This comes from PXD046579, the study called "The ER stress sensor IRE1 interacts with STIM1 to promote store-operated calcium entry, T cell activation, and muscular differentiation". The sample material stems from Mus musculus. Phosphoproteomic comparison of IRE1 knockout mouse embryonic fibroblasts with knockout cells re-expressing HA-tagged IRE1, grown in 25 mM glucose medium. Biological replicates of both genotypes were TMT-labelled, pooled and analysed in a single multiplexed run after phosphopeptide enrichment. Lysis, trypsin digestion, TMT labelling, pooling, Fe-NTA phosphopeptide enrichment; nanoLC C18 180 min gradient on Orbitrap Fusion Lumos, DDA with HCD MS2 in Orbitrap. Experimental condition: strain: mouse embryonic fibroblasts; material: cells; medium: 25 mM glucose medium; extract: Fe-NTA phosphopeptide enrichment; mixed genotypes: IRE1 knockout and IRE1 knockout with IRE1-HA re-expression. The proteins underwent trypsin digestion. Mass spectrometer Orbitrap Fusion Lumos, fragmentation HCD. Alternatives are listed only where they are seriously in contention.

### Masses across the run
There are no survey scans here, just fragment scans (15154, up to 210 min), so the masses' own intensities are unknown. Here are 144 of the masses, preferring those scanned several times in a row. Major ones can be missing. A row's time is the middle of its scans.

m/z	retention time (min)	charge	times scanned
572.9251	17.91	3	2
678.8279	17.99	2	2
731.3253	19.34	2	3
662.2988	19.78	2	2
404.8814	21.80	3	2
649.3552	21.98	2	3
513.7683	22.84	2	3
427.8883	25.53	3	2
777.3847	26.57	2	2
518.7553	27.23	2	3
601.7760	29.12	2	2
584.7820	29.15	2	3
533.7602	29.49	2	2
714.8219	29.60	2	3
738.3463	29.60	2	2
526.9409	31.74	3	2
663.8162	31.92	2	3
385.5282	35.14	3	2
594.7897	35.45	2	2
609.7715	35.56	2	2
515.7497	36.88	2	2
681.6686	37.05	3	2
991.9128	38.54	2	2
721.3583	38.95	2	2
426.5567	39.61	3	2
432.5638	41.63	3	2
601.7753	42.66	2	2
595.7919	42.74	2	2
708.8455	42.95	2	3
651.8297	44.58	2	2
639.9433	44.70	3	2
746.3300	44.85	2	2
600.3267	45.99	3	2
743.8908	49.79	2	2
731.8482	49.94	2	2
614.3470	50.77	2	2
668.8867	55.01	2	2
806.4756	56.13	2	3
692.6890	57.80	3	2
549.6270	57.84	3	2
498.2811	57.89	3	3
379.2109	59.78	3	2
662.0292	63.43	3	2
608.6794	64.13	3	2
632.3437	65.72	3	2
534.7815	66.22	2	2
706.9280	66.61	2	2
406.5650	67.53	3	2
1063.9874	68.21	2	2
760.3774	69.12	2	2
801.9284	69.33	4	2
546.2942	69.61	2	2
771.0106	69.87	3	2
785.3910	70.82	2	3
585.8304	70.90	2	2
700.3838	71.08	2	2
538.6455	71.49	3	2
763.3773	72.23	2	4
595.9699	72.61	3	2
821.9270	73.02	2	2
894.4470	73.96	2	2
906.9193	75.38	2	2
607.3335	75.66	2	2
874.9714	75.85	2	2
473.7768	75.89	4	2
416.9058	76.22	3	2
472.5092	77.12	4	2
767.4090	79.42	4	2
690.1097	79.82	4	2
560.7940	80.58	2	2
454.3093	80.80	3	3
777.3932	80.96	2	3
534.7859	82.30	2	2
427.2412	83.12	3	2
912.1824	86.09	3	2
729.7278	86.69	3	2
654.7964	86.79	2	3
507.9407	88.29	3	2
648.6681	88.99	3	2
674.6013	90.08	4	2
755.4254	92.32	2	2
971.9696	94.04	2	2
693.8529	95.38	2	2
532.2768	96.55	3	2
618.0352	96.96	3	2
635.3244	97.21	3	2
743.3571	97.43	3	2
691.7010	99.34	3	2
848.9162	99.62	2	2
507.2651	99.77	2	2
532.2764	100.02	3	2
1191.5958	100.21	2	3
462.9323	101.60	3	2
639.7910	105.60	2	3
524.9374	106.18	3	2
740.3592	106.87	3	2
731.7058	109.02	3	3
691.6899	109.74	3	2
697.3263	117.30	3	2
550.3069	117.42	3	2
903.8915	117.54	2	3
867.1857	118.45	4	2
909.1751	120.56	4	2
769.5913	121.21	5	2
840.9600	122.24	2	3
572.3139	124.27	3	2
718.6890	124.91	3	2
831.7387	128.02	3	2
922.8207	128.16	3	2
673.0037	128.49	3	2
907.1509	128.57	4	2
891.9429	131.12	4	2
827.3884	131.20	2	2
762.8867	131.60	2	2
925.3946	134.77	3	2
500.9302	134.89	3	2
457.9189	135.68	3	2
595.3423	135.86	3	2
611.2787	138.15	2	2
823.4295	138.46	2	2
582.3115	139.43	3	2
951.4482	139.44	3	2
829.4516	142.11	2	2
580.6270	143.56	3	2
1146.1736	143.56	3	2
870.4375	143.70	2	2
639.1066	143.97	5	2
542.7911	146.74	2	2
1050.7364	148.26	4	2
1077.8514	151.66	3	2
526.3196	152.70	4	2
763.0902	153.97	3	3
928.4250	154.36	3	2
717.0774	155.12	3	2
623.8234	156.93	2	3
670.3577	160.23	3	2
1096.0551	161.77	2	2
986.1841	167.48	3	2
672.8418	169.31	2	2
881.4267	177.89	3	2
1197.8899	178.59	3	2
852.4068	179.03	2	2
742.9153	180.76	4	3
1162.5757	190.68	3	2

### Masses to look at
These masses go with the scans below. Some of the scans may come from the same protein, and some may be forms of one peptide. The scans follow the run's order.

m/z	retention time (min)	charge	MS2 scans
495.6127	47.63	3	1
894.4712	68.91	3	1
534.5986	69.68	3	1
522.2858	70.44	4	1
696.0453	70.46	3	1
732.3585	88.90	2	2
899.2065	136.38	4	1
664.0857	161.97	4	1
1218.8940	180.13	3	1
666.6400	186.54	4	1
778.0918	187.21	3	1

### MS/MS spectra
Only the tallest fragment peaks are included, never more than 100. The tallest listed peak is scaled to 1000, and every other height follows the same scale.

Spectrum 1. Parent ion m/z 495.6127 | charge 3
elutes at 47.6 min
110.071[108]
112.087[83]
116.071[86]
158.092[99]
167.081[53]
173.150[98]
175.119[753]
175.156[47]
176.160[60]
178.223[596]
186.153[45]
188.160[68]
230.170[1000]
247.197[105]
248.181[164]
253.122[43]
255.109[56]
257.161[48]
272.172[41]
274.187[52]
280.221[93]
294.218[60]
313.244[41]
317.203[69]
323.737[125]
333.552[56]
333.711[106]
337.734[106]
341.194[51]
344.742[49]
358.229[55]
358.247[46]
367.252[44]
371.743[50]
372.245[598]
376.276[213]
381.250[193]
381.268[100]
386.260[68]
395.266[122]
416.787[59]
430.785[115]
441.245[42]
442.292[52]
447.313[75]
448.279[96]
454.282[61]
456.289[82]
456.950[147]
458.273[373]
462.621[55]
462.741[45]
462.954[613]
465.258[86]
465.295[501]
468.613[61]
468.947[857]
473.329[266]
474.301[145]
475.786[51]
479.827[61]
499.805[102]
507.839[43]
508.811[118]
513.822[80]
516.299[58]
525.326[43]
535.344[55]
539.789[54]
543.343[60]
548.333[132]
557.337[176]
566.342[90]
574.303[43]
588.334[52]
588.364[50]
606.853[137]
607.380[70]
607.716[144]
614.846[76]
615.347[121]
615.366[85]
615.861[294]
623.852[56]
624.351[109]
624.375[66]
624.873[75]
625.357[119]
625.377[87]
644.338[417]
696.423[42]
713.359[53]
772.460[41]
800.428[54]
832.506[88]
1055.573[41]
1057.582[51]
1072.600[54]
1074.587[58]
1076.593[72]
Peaks accounted for:
y(1) +R	175.119
y(2) +V	274.187
y(4) +PS	458.273
b(1)++ +(+229.16)-K(+229.16)	294.218
b(2)++ +T	344.742
b(3)++ +T	395.266
b(4)++ +A	430.785
y(1)-NH3	158.092
y(2)-NH3	257.161
y(4)-NH3	441.245
y(8)-H3PO4	800.428
b(3)-H2O++	386.260
b(5)-H3PO4++	465.295
b(6)-H3PO4++	513.822
b(7)-H3PO4++	557.337
precursor-H3PO4+++	462.954
imm(R-NH3)	112.087
cleaved tag	230.170
Putative IDs: {"(+229.16)-K(+229.16)TTAS(+79.97)PSVR": "99%"}

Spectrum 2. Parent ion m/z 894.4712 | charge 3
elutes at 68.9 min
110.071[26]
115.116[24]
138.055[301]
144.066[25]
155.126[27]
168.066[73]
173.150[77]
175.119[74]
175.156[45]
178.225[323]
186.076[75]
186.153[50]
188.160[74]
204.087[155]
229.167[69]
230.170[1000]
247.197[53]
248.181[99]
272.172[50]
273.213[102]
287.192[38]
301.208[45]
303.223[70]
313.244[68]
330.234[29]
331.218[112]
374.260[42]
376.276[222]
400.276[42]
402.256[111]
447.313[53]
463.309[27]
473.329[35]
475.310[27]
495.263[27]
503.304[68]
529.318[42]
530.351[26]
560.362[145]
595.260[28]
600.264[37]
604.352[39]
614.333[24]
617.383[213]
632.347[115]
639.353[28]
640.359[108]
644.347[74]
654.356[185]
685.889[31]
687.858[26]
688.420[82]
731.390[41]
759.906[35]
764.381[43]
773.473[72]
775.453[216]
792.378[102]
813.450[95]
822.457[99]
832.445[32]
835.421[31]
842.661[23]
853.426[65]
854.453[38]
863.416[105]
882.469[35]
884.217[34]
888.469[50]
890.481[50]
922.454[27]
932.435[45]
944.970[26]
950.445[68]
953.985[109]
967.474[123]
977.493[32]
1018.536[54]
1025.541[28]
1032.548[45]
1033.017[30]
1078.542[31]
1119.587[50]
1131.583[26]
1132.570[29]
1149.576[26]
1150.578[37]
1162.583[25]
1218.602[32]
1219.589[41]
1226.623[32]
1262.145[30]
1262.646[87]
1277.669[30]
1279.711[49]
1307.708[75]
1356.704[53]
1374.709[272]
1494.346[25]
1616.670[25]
Peaks accounted for:
y(1) +K(+229.16)	376.276
y(2) +S	463.309
y(3) +P	560.362
y(4) +G	617.383
y(5) +A	688.420
y(6) +S	775.453
y(7) +D	890.481
y(8) +Q	1018.536
y(9) +T	1119.587
y(12) +PGT	1374.709
y(12)++	687.858
y(16)++	1025.541
b(1) +(+229.16)-T	331.218
b(2) +A	402.256
b(3) +T	503.304
b(4) +E	632.347
b(5) +C(+57.02)	792.378
b(6) +A	863.416
b(7) +S	950.445
b(8) +K(+229.16)	1307.708
b(8)++	654.356
b(10)++ +PG	731.390
b(12)++ +TT	832.445
b(14)++ +QD	953.985
b(16)++ +SA	1033.017
y(3)-NH3++	272.172
y(12)-H2O	1356.704
y(18)-H2O++	1131.583
b(4)-H2O	614.333
b(7)-H2O	932.435
a(1)	303.223
a(2)	374.260
a(3)	475.310
a(4)	604.352
a(5)	764.381
a(6)	835.421
a(7)	922.454
a(8)	1279.711
precursor-H2O+++	888.469
int. PGTTQD	600.264
cleaved tag	230.170
Putative IDs: {"(+229.16)-TATEC(+57.02)ASK(+229.16)PGTTQDSAGPSK(+229.16)": "99%"}

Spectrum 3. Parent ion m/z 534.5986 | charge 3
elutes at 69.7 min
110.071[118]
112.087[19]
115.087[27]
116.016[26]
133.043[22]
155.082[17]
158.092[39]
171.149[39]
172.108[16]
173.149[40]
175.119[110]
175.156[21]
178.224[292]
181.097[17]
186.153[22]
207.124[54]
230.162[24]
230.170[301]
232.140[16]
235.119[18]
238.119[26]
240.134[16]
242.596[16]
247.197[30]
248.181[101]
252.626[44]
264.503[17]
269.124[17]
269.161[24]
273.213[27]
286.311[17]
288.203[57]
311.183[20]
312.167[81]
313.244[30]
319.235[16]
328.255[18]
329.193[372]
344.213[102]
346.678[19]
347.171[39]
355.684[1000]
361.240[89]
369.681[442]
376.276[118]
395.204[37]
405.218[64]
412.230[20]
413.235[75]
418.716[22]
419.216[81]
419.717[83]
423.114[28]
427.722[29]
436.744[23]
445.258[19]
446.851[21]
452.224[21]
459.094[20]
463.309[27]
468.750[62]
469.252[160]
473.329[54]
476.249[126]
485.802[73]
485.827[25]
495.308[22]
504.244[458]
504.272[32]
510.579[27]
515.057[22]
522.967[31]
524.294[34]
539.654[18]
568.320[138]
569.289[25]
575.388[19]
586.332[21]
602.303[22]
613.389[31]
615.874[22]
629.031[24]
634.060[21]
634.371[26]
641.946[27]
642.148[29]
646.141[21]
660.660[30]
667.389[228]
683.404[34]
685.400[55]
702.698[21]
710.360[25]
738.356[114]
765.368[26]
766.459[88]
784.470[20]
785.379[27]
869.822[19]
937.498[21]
Peaks accounted for:
y(1) +R	175.119
y(2) +G	232.140
y(3) +P	329.193
y(7)	765.368
b(1) +(+229.16)-N	344.213
b(2) +C(+57.02)	504.244
b(4) +PH	738.356
b(4)++	369.681
b(5)++ +V	419.216
b(6)++ +V	468.750
y(1)-NH3	158.092
y(3)-H2O	311.183
y(3)-NH3	312.167
y(4)-H3PO4	412.230
y(5)-H3PO4	469.252
y(6)-H3PO4	568.320
y(7)-H3PO4	667.389
y(8)-H3PO4	766.459
a(2)	476.249
a(4)	710.360
int. PG	155.082
int. PH-CO	207.124
int. PH	235.119
imm(H)	110.071
imm(R-NH3)	112.087
imm(C(cam))	133.043
cleaved tag	230.170
b(5)++ 13C	419.717
Putative IDs: {"(+229.16)-NC(+57.02)PHVVVGT(+79.97)PGR": "99%"}

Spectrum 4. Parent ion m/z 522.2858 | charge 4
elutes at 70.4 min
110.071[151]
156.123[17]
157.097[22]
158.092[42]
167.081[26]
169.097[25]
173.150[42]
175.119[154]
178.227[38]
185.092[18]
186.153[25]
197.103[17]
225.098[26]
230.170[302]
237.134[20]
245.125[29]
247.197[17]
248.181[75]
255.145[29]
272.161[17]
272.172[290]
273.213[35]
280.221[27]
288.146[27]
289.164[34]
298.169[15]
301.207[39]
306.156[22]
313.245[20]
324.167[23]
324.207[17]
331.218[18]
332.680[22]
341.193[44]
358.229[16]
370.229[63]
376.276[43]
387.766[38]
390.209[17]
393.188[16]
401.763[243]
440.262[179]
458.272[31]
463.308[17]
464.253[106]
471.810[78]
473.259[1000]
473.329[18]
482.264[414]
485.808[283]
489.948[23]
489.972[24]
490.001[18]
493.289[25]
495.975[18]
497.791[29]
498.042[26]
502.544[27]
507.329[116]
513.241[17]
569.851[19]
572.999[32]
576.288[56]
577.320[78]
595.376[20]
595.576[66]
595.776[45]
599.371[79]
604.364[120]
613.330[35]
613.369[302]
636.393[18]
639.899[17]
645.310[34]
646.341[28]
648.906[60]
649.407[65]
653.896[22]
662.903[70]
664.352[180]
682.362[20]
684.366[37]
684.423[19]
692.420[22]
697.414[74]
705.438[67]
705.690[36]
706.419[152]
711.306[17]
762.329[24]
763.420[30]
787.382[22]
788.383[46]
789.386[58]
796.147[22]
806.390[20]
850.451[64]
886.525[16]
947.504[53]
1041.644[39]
Peaks accounted for:
y(1) +R	175.119
y(2) +P	272.172
y(6)	762.329
b(1) +(+229.16)-T	331.218
b(3)++ +NK(+229.16)	401.763
b(5)++ +PA	485.808
b(6) +A	1041.644
b(7)++ +P	569.851
b(8)++ +S	613.369
b(9)++ +V	662.903
b(10)++ +S	706.419
y(1)-NH3	158.092
y(2)-NH3	255.145
y(3)-H3PO4	341.193
y(4)-H3PO4	440.262
y(5)-H3PO4	577.320
y(5)-H3PO4++	289.164
y(6)-H3PO4	664.352
y(6)-H3PO4++	332.680
y(7)-H3PO4	763.420
y(8)-H3PO4	850.451
y(9)-H3PO4	947.504
b(8)-H2O++	604.364
b(9)-H2O++	653.896
b(10)-H2O++	697.414
precursor-H3PO4++++	497.791
int. PS-CO	157.097
int. PS-H2O	167.081
int. PA	169.097
int. PS	185.092
int. SH-CO	197.103
int. SH	225.098
int. HV	237.134
int. VSH-H2O	306.156
int. VSH	324.167
imm(H)	110.071
cleaved tag	230.170
precursor-H3PO4++++ 13C	498.042
Putative IDs: {"(+229.16)-TNK(+229.16)PAAPSVSHVS(+79.97)PR": "99%"}

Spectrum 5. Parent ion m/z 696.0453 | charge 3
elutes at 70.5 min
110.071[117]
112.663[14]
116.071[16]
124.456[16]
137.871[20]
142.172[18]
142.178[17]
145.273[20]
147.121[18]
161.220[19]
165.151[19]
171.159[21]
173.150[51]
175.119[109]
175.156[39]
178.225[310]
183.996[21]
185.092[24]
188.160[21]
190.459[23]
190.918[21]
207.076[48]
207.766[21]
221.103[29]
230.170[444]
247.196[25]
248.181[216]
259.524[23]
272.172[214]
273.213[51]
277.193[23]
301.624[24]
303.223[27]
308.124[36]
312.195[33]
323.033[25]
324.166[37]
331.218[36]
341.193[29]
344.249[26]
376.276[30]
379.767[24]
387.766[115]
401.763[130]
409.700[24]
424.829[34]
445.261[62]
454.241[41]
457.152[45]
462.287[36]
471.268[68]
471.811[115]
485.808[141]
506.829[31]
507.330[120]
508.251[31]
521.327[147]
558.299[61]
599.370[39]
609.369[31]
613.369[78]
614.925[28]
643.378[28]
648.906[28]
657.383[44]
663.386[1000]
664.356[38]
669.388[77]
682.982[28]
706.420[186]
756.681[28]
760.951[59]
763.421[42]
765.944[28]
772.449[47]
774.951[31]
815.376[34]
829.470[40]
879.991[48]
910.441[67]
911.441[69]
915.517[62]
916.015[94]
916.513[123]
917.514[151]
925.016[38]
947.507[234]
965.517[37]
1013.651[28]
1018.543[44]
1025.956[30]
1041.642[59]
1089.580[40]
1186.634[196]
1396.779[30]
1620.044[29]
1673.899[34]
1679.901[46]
The same neutral mass as scan 4, in a different charge state and at about the same time. The peaks in common include that scan's b(1), b(3)++, b(5)++, b(6), b(8)++, b(10)++, y(1) and y(2).
Peaks accounted for:
y(1) +R	175.119
y(2) +P	272.172
b(1) +(+229.16)-T	331.218
b(2) +N	445.261
b(3)++ +K(+229.16)	401.763
b(5)++ +PA	485.808
b(6) +A	1041.642
b(6)++	521.327
b(8)++ +PS	613.369
b(10)++ +VS	706.420
b(11)++ +H	774.951
y(3)-H3PO4	341.193
y(6)-H3PO4	664.356
y(7)-H3PO4	763.421
y(9)-H3PO4	947.507
y(10)-H3PO4	1018.543
y(11)-H3PO4	1089.580
y(12)-H3PO4	1186.634
y(13)-H3PO4++	772.449
y(14)-H3PO4++	829.470
b(11)-H2O++	765.944
a(1)	303.223
a(6)	1013.651
precursor-H3PO4+++	663.386
int. PS	185.092
int. VSH	324.166
int. PSVSH	508.251
imm(H)	110.071
cleaved tag	230.170
Putative IDs: {"(+229.16)-TNK(+229.16)PAAPSVSHVS(+79.97)PR": "95%"}

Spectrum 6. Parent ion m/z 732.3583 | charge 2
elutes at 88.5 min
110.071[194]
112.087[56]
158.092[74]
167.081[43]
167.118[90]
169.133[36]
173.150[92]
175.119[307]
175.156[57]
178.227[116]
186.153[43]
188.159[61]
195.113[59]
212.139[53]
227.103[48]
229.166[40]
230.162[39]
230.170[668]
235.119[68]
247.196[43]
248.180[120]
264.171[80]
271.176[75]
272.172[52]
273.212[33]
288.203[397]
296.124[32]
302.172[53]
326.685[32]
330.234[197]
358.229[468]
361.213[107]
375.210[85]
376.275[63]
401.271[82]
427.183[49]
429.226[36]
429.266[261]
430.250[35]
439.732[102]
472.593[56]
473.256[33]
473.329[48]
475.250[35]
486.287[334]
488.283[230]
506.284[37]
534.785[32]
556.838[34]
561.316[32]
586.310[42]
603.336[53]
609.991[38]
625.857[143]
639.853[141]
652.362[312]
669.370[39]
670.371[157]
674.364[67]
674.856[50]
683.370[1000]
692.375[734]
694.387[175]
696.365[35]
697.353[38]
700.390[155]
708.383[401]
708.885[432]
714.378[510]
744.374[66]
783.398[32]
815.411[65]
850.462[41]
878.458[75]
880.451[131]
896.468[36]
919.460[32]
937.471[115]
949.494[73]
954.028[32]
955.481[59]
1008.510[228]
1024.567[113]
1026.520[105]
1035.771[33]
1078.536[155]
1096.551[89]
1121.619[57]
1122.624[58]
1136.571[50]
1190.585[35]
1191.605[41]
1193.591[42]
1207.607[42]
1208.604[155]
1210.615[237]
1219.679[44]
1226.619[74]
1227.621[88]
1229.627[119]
Peaks accounted for:
y(1) +R	175.119
y(2) +L	288.203
y(4) +AE	488.283
y(6) +PE	714.378
b(1) +(+229.16)-Q	358.229
b(2) +A	429.266
b(3) +G	486.287
y(1)-NH3	158.092
y(2)-NH3	271.176
y(6)-H2O	696.365
y(6)-NH3	697.353
y(7)-H3PO4	783.398
y(8)-H3PO4	880.451
y(9)-H3PO4	937.471
y(10)-H3PO4	1008.510
b(5)-H3PO4	652.362
b(7)-H3PO4	878.458
b(8)-H3PO4	949.494
b(9)-H3PO4	1078.536
a(1)	330.234
a(2)	401.271
precursor-H3PO4++	683.370
int. PE	227.103
int. PEAE	427.183
imm(R-NH3)	112.087
cleaved tag	230.170
Putative IDs: {"(+229.16)-QAGPS(+79.97)PEAELR": "99%"}

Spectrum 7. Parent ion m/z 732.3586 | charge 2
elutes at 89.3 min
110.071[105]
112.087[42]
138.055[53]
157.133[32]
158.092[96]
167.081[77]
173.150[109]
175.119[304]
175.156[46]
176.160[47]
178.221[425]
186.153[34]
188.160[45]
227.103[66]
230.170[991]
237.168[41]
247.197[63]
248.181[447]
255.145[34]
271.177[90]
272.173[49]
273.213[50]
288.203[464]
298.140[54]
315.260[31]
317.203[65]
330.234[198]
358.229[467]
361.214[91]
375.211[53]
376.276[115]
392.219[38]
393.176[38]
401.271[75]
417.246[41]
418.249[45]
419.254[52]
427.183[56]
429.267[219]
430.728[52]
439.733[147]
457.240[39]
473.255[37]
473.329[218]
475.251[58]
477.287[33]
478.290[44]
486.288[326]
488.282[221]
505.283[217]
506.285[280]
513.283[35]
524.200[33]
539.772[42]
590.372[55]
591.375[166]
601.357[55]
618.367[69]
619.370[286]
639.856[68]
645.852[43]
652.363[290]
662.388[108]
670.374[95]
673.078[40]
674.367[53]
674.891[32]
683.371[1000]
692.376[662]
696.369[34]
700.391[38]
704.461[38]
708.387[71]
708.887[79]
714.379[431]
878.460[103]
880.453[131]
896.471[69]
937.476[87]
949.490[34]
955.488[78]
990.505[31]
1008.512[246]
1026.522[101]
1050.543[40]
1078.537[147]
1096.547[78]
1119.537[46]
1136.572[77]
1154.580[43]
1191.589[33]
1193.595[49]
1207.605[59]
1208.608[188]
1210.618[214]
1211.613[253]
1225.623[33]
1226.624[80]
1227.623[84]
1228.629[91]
The same precursor as scan 6. Shared peaks include that scan's b(1), b(2), b(3), y(1), y(2), y(4) and y(6).
Peaks accounted for:
y(1) +R	175.119
y(2) +L	288.203
y(3) +E	417.246
y(4) +A	488.282
y(6) +PE	714.379
b(1) +(+229.16)-Q	358.229
b(2) +A	429.267
b(3) +G	486.288
y(1)-NH3	158.092
y(2)-NH3	271.177
y(6)-H2O	696.369
y(8)-H3PO4	880.453
y(9)-H3PO4	937.476
y(10)-H3PO4	1008.512
b(5)-H3PO4	652.363
b(7)-H3PO4	878.460
b(8)-H3PO4	949.490
b(9)-H3PO4	1078.537
a(1)	330.234
a(2)	401.271
precursor-H3PO4++	683.371
int. PEA	298.140
int. PEAE	427.183
imm(R-NH3)	112.087
cleaved tag	230.170
Putative IDs: {"(+229.16)-QAGPS(+79.97)PEAELR": "99%"}

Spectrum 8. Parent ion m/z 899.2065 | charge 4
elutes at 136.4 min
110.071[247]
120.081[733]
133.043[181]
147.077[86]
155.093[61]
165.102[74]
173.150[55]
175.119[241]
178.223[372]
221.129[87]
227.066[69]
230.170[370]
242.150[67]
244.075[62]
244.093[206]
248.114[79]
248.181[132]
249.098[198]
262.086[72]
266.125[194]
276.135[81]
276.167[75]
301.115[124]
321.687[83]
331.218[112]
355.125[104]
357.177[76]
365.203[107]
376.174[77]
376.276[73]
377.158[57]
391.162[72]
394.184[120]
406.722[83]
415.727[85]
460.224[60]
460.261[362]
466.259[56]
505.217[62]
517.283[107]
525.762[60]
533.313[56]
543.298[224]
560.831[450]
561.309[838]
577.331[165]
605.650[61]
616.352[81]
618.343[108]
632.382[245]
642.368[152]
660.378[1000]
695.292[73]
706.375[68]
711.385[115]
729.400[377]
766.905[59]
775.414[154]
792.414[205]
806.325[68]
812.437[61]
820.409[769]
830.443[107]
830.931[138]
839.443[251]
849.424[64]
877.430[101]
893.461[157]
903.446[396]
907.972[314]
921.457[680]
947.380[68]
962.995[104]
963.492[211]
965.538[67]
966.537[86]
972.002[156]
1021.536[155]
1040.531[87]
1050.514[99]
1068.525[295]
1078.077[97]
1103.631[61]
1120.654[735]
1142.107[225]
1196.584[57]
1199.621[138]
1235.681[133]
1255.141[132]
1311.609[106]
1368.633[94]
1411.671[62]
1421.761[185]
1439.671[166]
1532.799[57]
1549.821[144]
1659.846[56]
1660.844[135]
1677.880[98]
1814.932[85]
Peaks accounted for:
y(1) +R	175.119
y(2) +T	276.167
y(5) +STI	577.331
y(6) +E	706.375
y(8) +GK(+229.16)	1120.654
y(8)++	560.831
y(9) +D	1235.681
y(9)++	618.343
y(10) +W	1421.761
y(10)++	711.385
y(11) +Q	1549.821
y(11)++	775.414
y(11)+++	517.283
y(12) +Q	1677.880
y(12)++	839.443
y(13) +H	1814.932
y(13)++	907.972
y(13)+++	605.650
y(14)++ +Q	972.002
y(15)++ +V	1021.536
y(16)++ +L	1078.077
y(18)++ +GA	1142.107
y(19)++ +D	1199.621
b(1) +(+229.16)-T	331.218
b(2) +E	460.261
b(3) +T	561.309
b(4) +V	660.378
b(5) +C(+57.02)	820.409
b(6) +T	921.457
b(7) +F	1068.525
b(8) +Q	1196.584
b(9) +D	1311.609
b(10) +G	1368.633
b(11) +A	1439.671
b(21)+++	963.492
y(8)-NH3	1103.631
y(11)-NH3	1532.799
y(11)-NH3++	766.905
y(12)-NH3	1660.844
y(12)-H2O++	830.443
y(12)-NH3++	830.931
y(14)-H2O++	962.995
y(20)-NH3++	1255.141
b(3)-H2O	543.298
b(4)-H2O	642.368
b(6)-H2O	903.446
b(7)-H2O	1050.514
a(3)	533.313
a(4)	632.382
a(5)	792.414
a(6)	893.461
a(7)	1040.531
a(11)	1411.671
int. GAL	242.150
int. C(+57.02)T-H2O	244.075
int. QD	244.093
int. C(+57.02)T	262.086
int. QH	266.125
int. FQ	276.135
int. QDG	301.115
int. DGAL	357.177
int. FQD	391.162
int. QHQ	394.184
imm(H)	110.071
imm(F)	120.081
imm(C(cam))	133.043
cleaved tag	230.170
Putative IDs: {"(+229.16)-TETVC(+57.02)TFQDGALVQHQQWDGK(+229.16)ESTITR": "99%"}

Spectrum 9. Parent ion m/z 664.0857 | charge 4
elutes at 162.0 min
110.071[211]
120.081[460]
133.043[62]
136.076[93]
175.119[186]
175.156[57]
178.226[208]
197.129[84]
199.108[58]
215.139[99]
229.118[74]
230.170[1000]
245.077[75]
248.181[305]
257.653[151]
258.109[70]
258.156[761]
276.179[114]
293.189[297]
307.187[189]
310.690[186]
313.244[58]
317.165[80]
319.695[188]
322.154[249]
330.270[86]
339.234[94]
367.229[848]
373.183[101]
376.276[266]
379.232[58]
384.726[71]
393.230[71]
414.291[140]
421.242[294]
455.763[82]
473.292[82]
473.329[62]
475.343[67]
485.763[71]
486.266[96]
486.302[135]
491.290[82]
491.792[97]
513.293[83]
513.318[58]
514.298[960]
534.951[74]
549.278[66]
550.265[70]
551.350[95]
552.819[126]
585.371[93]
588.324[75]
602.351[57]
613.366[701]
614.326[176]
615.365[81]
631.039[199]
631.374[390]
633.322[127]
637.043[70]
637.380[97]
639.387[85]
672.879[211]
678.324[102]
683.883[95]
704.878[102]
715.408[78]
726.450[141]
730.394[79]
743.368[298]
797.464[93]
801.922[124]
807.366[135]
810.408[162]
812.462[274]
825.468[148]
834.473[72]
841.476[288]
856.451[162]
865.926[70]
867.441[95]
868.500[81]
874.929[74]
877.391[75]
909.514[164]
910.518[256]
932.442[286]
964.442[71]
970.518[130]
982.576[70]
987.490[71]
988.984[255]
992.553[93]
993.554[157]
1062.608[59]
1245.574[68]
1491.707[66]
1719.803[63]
Peaks accounted for:
y(1) +R	175.119
y(2) +M(+15.99)	322.154
y(4) +LD	550.265
y(5) +Q	678.324
y(6) +E	807.366
y(9)++ +K(+229.16)ML	704.878
y(13)++	964.442
b(1) +(+229.16)-H	367.229
b(2) +F	514.298
b(2)++	257.653
b(3) +V	613.366
b(3)++	307.187
b(4) +L	726.450
b(5) +D	841.476
b(5)++	421.242
b(6) +E	970.518
b(6)++	485.763
b(8) +C(+57.02)D	1245.574
b(9)++ +K(+229.16)	801.922
b(9)+++	534.951
b(10)++ +M	867.441
y(2)-CH4SO	258.156
y(3)-CH4SO	373.183
y(4)-CH4SO	486.266
y(5)-CH4SO	614.326
y(6)-CH4SO	743.368
y(7)-CH4SO	856.451
y(8)-CH4SO	987.490
y(9)-CH4SO++	672.879
y(13)-CH4SO++	932.442
a(1)	339.234
a(2)	486.302
a(3)	585.371
int. C(+57.02)DK(+229.16)	633.322
imm(H)	110.071
imm(F)	120.081
imm(C(cam))	133.043
cleaved tag	230.170
Putative IDs: {"(+229.16)-HFVLDEC(+57.02)DK(+229.16)MLEQLDM(+15.99)R": "99%"}

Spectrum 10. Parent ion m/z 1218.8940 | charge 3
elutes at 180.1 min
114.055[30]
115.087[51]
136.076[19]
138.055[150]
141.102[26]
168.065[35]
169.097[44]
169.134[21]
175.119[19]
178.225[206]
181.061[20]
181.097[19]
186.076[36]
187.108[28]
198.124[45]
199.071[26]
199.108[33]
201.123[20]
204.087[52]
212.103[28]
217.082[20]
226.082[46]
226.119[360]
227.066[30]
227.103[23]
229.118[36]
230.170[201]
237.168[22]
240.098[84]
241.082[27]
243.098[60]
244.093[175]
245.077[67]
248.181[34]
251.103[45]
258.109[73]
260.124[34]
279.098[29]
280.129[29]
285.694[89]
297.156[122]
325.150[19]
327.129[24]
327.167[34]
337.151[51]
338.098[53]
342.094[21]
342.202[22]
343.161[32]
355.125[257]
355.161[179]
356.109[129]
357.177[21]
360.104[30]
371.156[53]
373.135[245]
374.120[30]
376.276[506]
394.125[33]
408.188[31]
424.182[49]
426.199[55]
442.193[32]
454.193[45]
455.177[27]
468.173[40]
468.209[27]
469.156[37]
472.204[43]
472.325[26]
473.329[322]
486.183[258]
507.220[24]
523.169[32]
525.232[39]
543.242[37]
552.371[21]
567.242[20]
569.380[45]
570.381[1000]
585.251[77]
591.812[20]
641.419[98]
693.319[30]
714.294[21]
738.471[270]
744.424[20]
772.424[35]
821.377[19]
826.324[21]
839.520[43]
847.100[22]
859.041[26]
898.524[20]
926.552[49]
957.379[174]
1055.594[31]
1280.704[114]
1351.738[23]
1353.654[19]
Peaks accounted for:
y(1) +K(+229.16)	376.276
y(2) +P	473.329
y(2)++	237.168
y(3) +P	570.381
y(3)++	285.694
y(4) +A	641.419
y(5) +P	738.471
y(6) +T	839.520
y(7) +S	926.552
y(8) +E	1055.594
y(10) +PQ	1280.704
y(11) +A	1351.738
b(1) +(+42.01)-A	114.055
b(2) +E	243.098
b(3) +Q	371.156
b(4) +D	486.183
b(5) +V	585.251
b(6) +E	714.294
b(8) +NE	957.379
y(3)-H2O	552.371
b(4)-H2O	468.173
b(4)-NH3	469.156
b(5)-H2O	567.242
a(3)	343.161
int. AP-CO	141.102
int. AP	169.097
int. TP-H2O	181.097
int. PQ-CO	198.124
int. ES-H2O	199.071
int. TP	199.108
int. VE-CO	201.123
int. ES	217.082
int. PQ	226.119
int. DE-H2O	227.066
int. EP	227.103
int. VE	229.118
int. EQ-H2O	240.098
int. QD	244.093
int. DE	245.077
int. DY-CO	251.103
int. EQ	258.109
int. DY	279.098
int. PQA	297.156
int. EPQ-H2O	337.151
int. DED-H2O	342.094
int. LLD	342.202
int. EQD-H2O	355.125
int. EPQ	355.161
int. EDE-H2O	356.109
int. NEL	357.177
int. DED	360.104
int. EQD	373.135
int. EDE	374.120
int. DYD	394.125
int. EPQA	426.199
int. PQES	442.193
int. EQDV	472.204
int. DYDE	523.169
int. PQEST	543.242
imm(Y)	136.076
cleaved tag	230.170
Putative IDs: {"(+42.01)-AEQDVENELLDYDEDEEPQAPQESTPAPPK(+229.16)": "99%"}

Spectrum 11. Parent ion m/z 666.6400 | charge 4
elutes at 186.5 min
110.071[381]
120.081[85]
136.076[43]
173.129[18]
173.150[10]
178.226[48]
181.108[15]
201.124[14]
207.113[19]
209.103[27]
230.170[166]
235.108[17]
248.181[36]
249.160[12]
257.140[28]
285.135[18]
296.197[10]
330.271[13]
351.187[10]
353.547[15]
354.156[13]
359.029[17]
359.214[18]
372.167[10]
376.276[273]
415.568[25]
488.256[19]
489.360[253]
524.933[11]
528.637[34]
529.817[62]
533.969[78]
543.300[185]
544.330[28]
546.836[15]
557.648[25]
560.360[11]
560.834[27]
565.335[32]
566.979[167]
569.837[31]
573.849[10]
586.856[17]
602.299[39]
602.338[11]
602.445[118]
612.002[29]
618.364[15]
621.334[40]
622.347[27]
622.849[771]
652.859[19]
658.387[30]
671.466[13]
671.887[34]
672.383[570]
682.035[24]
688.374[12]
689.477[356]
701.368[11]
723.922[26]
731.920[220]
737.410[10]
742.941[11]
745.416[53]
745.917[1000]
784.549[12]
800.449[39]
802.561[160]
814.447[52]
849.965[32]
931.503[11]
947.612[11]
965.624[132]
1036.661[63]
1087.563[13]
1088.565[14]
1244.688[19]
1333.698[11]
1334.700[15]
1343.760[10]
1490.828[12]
Peaks accounted for:
y(1) +K(+229.16)	376.276
y(2) +L	489.360
y(3) +L	602.445
y(4) +S	689.477
y(5) +L	802.561
y(6) +Y	965.624
y(7) +A	1036.661
b(1) +(+229.16)-E	359.214
b(2) +E	488.256
b(3) +N	602.299
b(4) +V	701.368
b(5)++ +K(+229.16)	529.817
b(6)++ +A	565.335
b(7) +D	1244.688
b(7)++	622.849
b(8) +V	1343.760
b(8)++	672.383
b(9) +F	1490.828
b(9)++	745.917
b(10)++ +H	814.447
b(10)+++	543.300
b(11)++ +A	849.965
b(11)+++	566.979
b(12)++ +Y	931.503
b(12)+++	621.334
y(4)-H2O	671.466
y(5)-H2O	784.549
y(6)-H2O	947.612
b(9)-NH3++	737.410
int. LS-CO	173.129
int. HA-CO	181.108
int. LS	201.124
int. AY-CO	207.113
int. HA	209.103
int. AY	235.108
int. FH-CO	257.140
int. FH	285.135
int. HAY	372.167
int. K(+229.16)AD	544.330
imm(H)	110.071
imm(F)	120.081
imm(Y)	136.076
cleaved tag	230.170
Putative IDs: {"(+229.16)-EENVK(+229.16)ADVFHAYLSLLK(+229.16)": "99%"}

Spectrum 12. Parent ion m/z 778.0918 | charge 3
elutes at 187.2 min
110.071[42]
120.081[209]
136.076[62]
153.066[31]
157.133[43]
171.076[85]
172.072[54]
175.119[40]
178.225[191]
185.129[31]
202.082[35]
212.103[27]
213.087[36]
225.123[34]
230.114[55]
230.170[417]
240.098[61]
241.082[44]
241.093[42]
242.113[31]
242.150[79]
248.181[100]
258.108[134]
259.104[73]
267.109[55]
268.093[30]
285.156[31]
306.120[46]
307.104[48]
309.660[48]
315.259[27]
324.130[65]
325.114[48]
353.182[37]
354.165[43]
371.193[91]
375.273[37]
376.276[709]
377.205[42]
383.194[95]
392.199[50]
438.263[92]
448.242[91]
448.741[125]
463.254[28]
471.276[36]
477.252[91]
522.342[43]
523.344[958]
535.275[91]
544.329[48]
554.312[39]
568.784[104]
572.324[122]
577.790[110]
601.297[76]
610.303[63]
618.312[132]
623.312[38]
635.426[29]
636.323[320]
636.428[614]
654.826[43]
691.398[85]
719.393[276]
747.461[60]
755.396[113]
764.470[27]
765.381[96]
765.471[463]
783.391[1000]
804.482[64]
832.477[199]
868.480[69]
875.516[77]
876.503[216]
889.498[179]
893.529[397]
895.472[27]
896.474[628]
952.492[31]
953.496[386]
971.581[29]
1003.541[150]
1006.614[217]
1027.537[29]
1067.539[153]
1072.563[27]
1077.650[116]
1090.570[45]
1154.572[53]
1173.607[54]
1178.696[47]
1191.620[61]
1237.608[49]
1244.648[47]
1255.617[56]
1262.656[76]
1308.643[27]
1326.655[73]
Peaks accounted for:
y(1) +K(+229.16)	376.276
y(2) +F	523.344
y(3) +L	636.428
y(4) +E	765.471
y(5) +Q	893.529
y(6) +I	1006.614
y(7) +A	1077.650
y(8) +T	1178.696
b(1) +(+229.16)-M(+15.99)	377.205
b(2) +A	448.242
b(3) +S	535.275
b(4) +T	636.323
b(5) +F	783.391
b(6) +I	896.474
b(7) +G	953.496
b(8) +N	1067.539
b(9) +S	1154.572
b(10) +T	1255.617
b(11) +A	1326.655
y(4)-H2O	747.461
y(5)-H2O	875.516
y(5)-NH3	876.503
y(5)-H2O++	438.263
b(3)-CH4SO	471.276
b(4)-CH4SO	572.324
b(4)-H2O	618.312
b(5)-CH4SO	719.393
b(5)-H2O	765.381
b(6)-CH4SO	832.477
b(7)-CH4SO	889.498
b(8)-CH4SO	1003.541
b(9)-CH4SO	1090.570
b(10)-CH4SO	1191.620
b(10)-H2O	1237.608
b(11)-CH4SO	1262.656
b(11)-H2O	1308.643
a(5)	755.396
a(6)	868.480
int. AI-CO	157.133
int. GN	172.072
int. AI	185.129
int. NS	202.082
int. QE-CO	230.114
int. QE-H2O	240.098
int. GNS-H2O	241.093
int. IQ	242.150
int. QE	258.108
int. GNS	259.104
int. IGN	285.156
int. IQE-H2O	353.182
int. IQE	371.193
imm(F)	120.081
cleaved tag	230.170
Putative IDs: {"(+229.16)-M(+15.99)ASTFIGNSTAIQELFK(+229.16)": "80%", "(+229.16)-M(+15.99)SATFIGNSTAIQELFK(+229.16)": "10%", "(+229.16)-MSSTFIGNSTAIQELFK(+229.16)": "5%"}
The fragments do not clearly separate these candidates.

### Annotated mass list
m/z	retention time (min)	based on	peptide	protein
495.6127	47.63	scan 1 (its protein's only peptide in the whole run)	(+229.16)-K(+229.16)TTAS(+79.97)PSVR	Rabgap1 (rests on one peptide)
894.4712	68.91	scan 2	(+229.16)-TATEC(+57.02)ASK(+229.16)PGTTQDSAGPSK(+229.16)	Rtf2
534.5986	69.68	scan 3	(+229.16)-NC(+57.02)PHVVVGT(+79.97)PGR	Ddx39a
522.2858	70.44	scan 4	(+229.16)-TNK(+229.16)PAAPSVSHVS(+79.97)PR	Atrip
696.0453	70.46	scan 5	(+229.16)-TNK(+229.16)PAAPSVSHVS(+79.97)PR	Atrip
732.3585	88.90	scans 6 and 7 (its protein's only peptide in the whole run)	(+229.16)-QAGPS(+79.97)PEAELR	Rrs1 (rests on one peptide)
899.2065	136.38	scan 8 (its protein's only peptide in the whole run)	(+229.16)-TETVC(+57.02)TFQDGALVQHQQWDGK(+229.16)ESTITR	Fabp5 (rests on one peptide)
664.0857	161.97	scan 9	(+229.16)-HFVLDEC(+57.02)DK(+229.16)MLEQLDM(+15.99)R	Ddx39a
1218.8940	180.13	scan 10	(+42.01)-AEQDVENELLDYDEDEEPQAPQESTPAPPK(+229.16)	Ddx39a
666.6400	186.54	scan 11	(+229.16)-EENVK(+229.16)ADVFHAYLSLLK(+229.16)	Cand1
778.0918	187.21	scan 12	(+229.16)-M(+15.99)ASTFIGNSTAIQELFK(+229.16) (uncertain)	Tubb6, if the peptide is right

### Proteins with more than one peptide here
- Scans 3, 9 and 10: 3 peptides of ATP-dependent RNA helicase DDX39A (Ddx39a, Q8VDW0). These scans cover residues 2-31, 163-174 and 191-207 of its 427 residues.